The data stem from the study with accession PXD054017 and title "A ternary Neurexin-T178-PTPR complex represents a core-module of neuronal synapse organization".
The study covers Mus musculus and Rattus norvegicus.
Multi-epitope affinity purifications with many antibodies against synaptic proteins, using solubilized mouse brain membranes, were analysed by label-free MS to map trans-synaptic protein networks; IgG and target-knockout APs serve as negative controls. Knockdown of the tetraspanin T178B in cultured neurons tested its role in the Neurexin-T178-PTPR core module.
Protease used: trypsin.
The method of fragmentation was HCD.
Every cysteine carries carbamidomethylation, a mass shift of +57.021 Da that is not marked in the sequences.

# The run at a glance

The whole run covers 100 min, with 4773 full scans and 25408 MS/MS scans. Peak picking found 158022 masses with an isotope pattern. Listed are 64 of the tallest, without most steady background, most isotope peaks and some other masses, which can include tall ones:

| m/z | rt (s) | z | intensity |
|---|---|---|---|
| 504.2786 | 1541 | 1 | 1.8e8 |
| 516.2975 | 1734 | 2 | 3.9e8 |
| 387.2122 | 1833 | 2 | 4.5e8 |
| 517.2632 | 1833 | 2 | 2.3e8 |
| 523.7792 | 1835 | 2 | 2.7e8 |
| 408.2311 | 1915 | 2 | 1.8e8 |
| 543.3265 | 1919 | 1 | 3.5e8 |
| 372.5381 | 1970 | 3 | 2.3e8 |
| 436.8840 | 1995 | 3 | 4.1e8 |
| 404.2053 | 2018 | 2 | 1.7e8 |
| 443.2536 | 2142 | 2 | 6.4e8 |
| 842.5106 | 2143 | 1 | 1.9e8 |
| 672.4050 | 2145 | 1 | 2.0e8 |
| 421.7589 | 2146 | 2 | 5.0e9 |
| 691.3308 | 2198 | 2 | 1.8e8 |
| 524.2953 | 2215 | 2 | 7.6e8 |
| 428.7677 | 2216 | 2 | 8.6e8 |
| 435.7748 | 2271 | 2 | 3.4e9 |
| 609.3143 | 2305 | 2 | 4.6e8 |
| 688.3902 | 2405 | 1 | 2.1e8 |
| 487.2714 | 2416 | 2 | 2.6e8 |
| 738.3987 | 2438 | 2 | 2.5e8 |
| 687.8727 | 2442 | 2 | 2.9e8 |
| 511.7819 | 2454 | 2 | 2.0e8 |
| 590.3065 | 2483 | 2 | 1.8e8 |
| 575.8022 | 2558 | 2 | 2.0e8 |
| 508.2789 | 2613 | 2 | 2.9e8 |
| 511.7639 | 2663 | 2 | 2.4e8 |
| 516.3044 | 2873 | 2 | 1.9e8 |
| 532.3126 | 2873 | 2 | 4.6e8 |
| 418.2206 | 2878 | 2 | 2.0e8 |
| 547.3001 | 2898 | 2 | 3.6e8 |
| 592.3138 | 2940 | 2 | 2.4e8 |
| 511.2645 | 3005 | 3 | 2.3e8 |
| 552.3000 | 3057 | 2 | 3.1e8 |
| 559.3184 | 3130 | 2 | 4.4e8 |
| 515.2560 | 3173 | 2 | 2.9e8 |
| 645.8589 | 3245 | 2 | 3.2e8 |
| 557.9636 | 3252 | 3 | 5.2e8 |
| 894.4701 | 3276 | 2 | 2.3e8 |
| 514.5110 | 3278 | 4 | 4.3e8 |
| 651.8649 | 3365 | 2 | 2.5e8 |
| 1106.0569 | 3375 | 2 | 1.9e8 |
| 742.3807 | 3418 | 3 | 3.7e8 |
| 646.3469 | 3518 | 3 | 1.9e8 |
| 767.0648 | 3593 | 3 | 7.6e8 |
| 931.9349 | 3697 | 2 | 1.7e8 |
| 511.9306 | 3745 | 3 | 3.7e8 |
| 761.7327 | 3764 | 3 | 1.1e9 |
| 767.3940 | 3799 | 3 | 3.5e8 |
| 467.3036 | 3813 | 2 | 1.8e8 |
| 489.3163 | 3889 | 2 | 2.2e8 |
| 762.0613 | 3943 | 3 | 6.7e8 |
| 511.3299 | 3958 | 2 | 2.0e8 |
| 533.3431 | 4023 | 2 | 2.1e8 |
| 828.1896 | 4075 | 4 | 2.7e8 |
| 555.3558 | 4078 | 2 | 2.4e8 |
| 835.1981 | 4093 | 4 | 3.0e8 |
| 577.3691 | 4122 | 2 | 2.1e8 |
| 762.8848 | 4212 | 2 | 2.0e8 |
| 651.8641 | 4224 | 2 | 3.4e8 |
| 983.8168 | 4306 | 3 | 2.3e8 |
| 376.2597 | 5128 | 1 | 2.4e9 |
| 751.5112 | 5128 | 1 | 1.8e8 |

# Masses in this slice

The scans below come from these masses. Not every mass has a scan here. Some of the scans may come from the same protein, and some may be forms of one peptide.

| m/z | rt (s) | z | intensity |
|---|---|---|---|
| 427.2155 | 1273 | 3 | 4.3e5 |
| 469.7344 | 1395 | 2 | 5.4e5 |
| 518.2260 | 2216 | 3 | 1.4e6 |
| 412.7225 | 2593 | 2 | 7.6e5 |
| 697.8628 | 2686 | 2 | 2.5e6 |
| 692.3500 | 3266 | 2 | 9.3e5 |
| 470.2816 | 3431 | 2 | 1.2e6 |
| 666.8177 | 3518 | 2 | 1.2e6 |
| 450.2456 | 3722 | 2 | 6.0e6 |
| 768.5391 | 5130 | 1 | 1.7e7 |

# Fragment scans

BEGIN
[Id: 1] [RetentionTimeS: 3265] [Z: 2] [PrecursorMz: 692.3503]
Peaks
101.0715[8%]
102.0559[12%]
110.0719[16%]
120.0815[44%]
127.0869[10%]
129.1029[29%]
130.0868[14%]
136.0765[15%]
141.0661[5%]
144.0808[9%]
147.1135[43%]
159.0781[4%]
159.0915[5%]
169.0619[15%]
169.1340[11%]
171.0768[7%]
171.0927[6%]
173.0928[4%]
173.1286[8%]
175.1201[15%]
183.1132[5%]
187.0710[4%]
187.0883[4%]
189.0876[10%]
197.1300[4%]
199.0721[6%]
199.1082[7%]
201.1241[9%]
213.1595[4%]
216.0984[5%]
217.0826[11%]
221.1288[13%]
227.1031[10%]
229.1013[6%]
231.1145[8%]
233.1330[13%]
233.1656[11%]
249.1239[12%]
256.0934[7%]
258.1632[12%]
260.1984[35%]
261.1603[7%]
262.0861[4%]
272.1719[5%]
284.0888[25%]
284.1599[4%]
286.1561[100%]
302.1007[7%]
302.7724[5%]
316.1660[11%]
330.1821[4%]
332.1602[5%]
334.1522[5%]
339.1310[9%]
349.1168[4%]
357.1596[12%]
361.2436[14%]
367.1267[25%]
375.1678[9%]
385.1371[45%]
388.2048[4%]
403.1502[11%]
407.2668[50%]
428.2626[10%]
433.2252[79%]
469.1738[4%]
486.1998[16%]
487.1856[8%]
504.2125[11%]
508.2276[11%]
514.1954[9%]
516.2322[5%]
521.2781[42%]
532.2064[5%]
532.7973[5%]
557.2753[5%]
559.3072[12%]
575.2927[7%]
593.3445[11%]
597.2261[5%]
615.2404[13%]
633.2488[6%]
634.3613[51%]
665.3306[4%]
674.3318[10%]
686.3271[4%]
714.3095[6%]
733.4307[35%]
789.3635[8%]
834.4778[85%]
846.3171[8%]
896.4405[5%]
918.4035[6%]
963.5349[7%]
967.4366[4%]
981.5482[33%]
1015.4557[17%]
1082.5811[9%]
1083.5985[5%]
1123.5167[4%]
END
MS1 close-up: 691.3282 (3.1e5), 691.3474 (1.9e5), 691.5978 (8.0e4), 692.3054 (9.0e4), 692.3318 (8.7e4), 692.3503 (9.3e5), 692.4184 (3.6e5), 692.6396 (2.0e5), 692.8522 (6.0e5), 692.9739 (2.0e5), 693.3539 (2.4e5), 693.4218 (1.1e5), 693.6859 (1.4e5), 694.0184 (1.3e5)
Top candidate: EGDTFTVICTIK
Chance of being right: 0.99
Protein: Mast/stem cell growth factor receptor (Kit, Q63116, Rattus norvegicus)
Fragment matches: 147.11: y1; 260.20: y2; 361.24: y3; 521.28: y4; 634.36: y5; 733.43: y6; 834.48: y7; 981.55: y8; 187.07: b2; 302.10: b3; 403.15: b4; 129.10: y1-H2O; 130.09: y1-NH3; 963.53: y8-H2O; 532.80: y9-H2O++; 169.06: b2-H2O; 284.09: b3-H2O; 385.14: b4-H2O; 532.21: b5-H2O; 633.25: b6-H2O; 102.06: a1; 159.08: a2; 120.08: Imm-F

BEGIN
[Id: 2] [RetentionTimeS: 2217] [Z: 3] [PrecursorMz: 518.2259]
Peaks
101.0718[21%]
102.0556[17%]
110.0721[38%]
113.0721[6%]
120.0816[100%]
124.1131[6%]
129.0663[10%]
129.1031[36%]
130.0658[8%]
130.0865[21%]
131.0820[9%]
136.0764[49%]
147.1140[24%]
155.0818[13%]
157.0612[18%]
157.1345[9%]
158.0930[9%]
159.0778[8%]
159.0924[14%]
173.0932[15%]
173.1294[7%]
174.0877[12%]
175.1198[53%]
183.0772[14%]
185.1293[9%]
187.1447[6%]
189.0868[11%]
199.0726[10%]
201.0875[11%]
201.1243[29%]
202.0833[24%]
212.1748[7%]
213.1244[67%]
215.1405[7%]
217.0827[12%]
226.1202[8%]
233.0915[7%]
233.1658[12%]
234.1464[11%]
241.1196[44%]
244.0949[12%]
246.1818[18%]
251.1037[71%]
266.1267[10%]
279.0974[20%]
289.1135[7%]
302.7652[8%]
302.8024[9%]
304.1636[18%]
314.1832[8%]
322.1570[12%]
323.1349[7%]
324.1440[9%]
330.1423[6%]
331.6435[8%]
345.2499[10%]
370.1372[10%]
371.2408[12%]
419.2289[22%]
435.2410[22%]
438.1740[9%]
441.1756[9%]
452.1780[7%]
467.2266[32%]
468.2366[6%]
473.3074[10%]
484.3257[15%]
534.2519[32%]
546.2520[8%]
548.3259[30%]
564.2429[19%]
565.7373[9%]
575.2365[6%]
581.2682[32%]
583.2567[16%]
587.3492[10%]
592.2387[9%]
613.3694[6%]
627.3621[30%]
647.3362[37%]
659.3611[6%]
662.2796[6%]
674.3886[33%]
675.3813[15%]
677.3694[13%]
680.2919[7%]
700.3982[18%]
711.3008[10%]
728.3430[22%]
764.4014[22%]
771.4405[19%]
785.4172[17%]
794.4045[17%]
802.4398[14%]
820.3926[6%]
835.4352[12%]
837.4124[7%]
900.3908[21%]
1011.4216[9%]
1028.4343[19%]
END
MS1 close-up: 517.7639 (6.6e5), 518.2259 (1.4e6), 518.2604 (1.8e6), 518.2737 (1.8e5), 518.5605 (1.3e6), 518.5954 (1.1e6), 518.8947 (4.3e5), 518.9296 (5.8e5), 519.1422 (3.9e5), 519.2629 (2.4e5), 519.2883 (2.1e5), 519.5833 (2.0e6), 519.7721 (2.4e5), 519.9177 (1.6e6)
Top candidate: NSWHQGDFNYER
Chance of being right: 0.99
Protein: Mast/stem cell growth factor receptor (Kit, Q63116, Rattus norvegicus)
Fragment matches: 175.12: y1; 304.16: y2; 467.23: y3; 581.27: y4; 728.34: y5; 900.39: y7; 1028.43: y8; 583.26: y9++; 202.08: b2; 158.09: y1-NH3; 564.24: y4-NH3; 1011.42: y8-NH3; 174.09: a2; 438.17: internal HQGD; 101.07: Imm-Q; 102.06: Imm-E; 110.07: Imm-H; 120.08: Imm-F; 136.08: Imm-Y; 159.09: Imm-W
Probably mixed in: EAASELLM[Oxidation]R, 2+, precursor 518.26. Ions: 201.09: b2; 322.16: y2; 435.24: y3; 548.33: y4; 677.37: y5; 764.40: y6; 835.44: y7

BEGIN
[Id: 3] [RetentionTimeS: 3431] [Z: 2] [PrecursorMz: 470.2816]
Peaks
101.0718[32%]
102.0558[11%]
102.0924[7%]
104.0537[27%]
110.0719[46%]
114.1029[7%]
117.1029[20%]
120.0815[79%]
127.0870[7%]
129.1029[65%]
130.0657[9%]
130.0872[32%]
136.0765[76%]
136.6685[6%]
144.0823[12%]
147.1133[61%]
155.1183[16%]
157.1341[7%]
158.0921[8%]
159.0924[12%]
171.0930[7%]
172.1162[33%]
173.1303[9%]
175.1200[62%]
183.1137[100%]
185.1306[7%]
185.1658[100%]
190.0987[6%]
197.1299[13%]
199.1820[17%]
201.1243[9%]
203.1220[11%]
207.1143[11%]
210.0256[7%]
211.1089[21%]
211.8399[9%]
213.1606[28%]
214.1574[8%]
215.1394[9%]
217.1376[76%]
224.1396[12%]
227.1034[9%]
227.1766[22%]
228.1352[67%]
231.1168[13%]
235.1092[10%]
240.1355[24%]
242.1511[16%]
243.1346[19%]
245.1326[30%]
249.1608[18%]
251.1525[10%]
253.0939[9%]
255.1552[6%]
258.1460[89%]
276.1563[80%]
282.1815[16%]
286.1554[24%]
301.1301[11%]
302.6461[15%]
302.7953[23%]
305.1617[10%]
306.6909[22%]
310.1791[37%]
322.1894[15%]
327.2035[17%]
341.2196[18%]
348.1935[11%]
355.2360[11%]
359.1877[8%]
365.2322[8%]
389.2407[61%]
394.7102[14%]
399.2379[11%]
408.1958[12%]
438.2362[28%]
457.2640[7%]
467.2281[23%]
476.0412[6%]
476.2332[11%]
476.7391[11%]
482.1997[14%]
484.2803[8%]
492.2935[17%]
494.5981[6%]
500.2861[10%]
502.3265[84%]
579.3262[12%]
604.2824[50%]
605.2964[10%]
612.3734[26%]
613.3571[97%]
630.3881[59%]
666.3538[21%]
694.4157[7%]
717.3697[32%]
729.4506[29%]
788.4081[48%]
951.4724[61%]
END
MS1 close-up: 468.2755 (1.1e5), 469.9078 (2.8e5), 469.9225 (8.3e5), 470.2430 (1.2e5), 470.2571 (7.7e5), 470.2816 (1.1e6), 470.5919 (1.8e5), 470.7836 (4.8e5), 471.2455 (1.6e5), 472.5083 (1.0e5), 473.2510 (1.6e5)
Top candidate: [Gln->pyro-Glu]-QVVQLIEK
Chance of being right: 0.99
Protein: Mast/stem cell growth factor receptor (Kit, Q63116, Rattus norvegicus)
Fragment matches: 147.11: y1; 276.16: y2; 389.24: y3; 502.33: y4; 630.39: y5; 729.45: y6; 365.23: y6++; 211.11: b2; 310.18: b3; 438.24: b4; 129.10: y1-H2O; 130.09: y1-NH3; 258.15: y2-H2O; 612.37: y5-H2O; 613.36: y5-NH3; 306.69: y5-H2O++; 183.11: a2; 282.18: a3; 327.20: internal VVQ; 341.22: internal VQL; 355.24: internal QLI; 484.28: internal QLIE; 101.07: Imm-Q; 102.06: Imm-E

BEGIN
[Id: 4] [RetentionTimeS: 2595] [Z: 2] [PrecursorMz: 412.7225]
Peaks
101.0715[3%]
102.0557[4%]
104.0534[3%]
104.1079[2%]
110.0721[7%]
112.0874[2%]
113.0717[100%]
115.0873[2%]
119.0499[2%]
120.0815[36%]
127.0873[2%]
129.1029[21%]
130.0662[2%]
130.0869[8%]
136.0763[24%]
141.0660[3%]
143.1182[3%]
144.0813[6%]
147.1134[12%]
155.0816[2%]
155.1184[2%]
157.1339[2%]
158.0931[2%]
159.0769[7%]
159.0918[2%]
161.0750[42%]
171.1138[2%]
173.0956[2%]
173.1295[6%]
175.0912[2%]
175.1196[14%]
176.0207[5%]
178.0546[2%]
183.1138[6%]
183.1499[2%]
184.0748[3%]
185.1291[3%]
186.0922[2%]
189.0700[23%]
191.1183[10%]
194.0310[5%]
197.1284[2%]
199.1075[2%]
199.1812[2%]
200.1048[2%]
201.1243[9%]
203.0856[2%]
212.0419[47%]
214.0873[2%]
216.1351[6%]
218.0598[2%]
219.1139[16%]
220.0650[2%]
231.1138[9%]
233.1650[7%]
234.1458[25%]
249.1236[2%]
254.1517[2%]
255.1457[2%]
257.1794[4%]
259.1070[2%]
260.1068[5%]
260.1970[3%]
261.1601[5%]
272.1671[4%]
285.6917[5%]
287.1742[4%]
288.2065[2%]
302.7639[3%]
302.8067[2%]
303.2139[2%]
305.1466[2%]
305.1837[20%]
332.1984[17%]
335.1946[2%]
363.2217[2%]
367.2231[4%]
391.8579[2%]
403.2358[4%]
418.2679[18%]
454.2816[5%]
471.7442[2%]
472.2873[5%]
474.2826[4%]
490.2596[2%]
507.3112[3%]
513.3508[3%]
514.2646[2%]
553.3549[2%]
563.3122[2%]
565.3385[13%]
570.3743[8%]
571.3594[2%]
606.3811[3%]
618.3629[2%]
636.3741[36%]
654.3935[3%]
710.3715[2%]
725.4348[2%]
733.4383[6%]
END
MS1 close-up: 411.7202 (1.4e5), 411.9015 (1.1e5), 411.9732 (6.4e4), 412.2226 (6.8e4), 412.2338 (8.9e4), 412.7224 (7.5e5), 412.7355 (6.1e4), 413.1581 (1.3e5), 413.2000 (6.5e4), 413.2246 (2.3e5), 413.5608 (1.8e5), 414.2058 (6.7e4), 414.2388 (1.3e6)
Top candidate: GMAFLASK
Chance of being right: 0.99
Protein: Mast/stem cell growth factor receptor (Kit, Q63116, Rattus norvegicus) (or a close relative)
Fragment matches: 147.11: y1; 234.15: y2; 305.18: y3; 418.27: y4; 565.34: y5; 636.37: y6; 189.07: b2; 260.11: b3; 129.10: y1-H2O; 130.09: y1-NH3; 216.14: y2-H2O; 287.17: y3-H2O; 201.12: y4-NH3++; 618.36: y6-H2O; 161.08: a2; 332.20: internal AFL; 403.24: internal AFLA; 104.05: Imm-M; 120.08: Imm-F

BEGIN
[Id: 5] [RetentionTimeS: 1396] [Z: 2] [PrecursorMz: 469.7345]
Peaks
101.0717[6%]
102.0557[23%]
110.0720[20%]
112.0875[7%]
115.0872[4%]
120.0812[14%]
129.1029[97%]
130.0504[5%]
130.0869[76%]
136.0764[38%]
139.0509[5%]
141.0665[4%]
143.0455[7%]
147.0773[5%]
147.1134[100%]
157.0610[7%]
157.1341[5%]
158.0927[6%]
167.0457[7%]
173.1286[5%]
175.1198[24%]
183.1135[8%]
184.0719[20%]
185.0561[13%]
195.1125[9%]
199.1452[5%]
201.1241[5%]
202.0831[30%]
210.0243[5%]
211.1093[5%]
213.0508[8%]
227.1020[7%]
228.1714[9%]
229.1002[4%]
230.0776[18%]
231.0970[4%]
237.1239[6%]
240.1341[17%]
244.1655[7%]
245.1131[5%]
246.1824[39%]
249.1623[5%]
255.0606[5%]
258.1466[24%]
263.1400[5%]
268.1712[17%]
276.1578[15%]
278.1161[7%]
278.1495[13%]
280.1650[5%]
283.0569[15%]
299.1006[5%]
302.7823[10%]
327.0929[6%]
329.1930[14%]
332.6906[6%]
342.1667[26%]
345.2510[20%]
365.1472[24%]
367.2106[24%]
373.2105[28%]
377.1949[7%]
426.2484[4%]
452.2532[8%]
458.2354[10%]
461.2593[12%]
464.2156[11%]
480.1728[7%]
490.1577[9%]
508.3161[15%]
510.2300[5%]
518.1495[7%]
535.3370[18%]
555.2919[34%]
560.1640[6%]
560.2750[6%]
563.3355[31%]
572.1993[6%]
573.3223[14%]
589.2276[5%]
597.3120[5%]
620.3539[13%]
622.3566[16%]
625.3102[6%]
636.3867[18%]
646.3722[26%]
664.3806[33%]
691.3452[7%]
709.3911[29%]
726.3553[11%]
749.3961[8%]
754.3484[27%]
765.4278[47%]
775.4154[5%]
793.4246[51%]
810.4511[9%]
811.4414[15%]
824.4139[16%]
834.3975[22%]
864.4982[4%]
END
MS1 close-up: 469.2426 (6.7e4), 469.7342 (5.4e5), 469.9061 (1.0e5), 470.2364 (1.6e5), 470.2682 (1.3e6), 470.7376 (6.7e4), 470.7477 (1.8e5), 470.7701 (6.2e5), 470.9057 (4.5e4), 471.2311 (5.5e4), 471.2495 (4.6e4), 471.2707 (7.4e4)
Top candidate: NDSNYVVK
Chance of being right: 0.99
Protein: Mast/stem cell growth factor receptor (Kit, Q63116, Rattus norvegicus) (or a close relative)
Fragment matches: 147.11: y1; 246.18: y2; 345.25: y3; 508.32: y4; 622.36: y5; 709.39: y6; 824.41: y7; 230.08: b2; 129.10: y1-H2O; 130.09: y1-NH3; 228.17: y2-H2O; 213.05: b2-NH3; 299.10: b3-H2O; 202.08: a2; 365.15: internal SNY; 464.22: internal SNYV; 480.17: internal DSNY; 136.08: Imm-Y

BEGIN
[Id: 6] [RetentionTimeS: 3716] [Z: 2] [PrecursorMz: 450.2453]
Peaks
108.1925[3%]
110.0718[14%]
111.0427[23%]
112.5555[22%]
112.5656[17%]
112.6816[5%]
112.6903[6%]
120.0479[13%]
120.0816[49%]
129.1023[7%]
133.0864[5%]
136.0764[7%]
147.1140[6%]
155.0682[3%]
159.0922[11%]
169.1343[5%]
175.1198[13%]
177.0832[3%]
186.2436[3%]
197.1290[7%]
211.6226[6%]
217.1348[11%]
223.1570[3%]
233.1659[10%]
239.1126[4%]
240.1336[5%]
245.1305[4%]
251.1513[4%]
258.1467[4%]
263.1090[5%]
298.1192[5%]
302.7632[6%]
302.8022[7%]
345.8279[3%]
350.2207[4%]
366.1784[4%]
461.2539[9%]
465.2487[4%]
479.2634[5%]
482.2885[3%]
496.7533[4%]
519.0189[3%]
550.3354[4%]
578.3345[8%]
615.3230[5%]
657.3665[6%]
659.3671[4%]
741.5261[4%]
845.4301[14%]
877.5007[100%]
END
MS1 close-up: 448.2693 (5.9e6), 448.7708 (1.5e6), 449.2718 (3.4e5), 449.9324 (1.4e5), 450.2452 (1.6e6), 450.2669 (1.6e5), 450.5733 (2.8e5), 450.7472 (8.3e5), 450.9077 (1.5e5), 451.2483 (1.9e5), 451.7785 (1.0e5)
Top candidate: LHVEVM[Oxidation]R
Chance of being right: 0.55
Protein: Kinesin family member 13B (Kif13b, A0A286YCV9, Mus musculus), if the peptide is right
Fragment matches: 175.12: y1; 251.15: b2; 350.22: b3; 479.26: b4; 240.13: b4++; 578.33: b5; 461.25: b4-H2O; 223.16: a2; 550.34: a5; 110.07: Imm-H

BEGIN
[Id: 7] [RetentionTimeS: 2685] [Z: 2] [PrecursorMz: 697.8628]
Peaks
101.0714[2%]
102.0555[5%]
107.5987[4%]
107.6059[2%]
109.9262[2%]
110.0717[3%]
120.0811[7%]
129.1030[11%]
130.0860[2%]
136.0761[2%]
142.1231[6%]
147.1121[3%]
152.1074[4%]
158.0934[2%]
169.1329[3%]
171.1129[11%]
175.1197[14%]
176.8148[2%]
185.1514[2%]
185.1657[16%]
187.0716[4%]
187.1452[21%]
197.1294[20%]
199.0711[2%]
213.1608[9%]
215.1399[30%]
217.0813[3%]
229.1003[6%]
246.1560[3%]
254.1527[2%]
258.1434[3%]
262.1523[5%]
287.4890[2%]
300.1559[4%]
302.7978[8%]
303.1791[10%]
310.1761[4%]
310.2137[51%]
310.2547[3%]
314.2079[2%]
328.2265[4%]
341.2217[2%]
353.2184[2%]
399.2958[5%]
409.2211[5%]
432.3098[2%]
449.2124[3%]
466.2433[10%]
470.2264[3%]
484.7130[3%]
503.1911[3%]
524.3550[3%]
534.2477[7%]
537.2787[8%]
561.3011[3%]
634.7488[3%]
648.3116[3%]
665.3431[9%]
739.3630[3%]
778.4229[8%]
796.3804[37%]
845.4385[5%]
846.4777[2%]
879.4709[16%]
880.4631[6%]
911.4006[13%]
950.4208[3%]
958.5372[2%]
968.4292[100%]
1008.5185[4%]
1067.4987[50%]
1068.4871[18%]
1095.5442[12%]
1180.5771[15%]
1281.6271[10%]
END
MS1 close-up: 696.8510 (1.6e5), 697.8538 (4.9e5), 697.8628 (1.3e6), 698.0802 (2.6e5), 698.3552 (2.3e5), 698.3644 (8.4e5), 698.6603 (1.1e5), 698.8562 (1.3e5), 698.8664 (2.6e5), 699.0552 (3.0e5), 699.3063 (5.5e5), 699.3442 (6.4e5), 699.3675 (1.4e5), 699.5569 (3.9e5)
Top candidate: unassigned

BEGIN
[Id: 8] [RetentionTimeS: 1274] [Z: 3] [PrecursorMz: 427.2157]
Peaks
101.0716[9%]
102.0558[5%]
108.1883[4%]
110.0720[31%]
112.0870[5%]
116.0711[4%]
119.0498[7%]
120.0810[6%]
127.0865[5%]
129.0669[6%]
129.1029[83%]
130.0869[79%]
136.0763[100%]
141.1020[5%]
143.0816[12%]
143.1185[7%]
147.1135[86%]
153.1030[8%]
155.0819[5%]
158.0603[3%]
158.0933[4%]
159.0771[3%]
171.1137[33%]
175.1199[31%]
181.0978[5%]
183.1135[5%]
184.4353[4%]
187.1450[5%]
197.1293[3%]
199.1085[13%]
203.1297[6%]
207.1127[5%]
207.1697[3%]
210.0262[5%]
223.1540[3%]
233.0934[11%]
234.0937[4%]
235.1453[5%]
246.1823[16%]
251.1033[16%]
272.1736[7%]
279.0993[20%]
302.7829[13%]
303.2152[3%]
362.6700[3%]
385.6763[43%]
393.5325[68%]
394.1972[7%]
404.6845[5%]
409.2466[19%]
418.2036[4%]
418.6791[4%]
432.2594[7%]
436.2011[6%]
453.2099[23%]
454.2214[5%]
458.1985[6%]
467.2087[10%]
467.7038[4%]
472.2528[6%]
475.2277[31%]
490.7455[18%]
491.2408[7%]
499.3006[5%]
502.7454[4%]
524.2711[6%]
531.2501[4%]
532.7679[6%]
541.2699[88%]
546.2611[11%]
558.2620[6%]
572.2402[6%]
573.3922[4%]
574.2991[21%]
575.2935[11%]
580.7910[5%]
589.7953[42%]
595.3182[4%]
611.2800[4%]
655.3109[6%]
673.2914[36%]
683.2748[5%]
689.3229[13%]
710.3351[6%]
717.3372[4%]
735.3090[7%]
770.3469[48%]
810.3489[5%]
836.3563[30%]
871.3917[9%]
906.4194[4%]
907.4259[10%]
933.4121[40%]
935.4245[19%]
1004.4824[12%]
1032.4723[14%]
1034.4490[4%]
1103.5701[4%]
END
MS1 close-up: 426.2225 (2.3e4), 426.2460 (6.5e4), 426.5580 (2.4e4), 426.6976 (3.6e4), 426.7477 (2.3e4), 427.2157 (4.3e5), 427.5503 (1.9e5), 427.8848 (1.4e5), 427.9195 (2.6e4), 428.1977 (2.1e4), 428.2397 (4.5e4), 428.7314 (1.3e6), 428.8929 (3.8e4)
Top candidate: TPTNRGEDYVK
Chance of being right: 0.99
Protein: Mast/stem cell growth factor receptor (Kit, Q63116, Rattus norvegicus)
Fragment matches: 147.11: y1; 246.18: y2; 409.25: y3; 524.27: y4; 710.34: y6; 490.75: y8++; 541.27: y9++; 589.80: y10++; 393.53: y10+++; 199.11: b2; 871.39: b8; 436.20: b8++; 1034.45: b9; 129.10: y1-H2O; 130.09: y1-NH3; 580.79: y10-H2O++; 181.10: b2-H2O; 558.26: b10-H2O++; 171.11: a2; 458.20: internal RGED; 102.06: Imm-E; 112.09: Imm-R-NH3; 136.08: Imm-Y

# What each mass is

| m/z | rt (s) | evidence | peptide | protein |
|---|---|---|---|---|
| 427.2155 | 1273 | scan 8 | TPTNRGEDYVK | Kit |
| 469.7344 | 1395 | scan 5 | NDSNYVVK | Kit (or a close relative) |
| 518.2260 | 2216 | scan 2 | NSWHQGDFNYER | Kit |
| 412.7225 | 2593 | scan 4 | GMAFLASK | Kit (or a close relative) |
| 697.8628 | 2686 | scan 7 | unknown | - |
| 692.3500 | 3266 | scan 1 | EGDTFTVICTIK | Kit |
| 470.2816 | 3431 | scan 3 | [Gln->pyro-Glu]-QVVQLIEK | Kit |
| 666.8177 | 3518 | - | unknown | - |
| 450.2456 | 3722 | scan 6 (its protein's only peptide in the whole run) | LHVEVM[Oxidation]R (uncertain) | Kif13b, if the peptide is right (rests on one peptide) |
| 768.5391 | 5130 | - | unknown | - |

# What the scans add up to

- Scans 1, 2, 3, 4, 5 and 8: 6 peptides of Mast/stem cell growth factor receptor (Kit, Q63116, Rattus norvegicus). These scans cover residues 225-236, 262-273, 356-366, 780-787, 820-827 and 920-927 of its 978 residues. 2 of the peptides could also come from a close relative.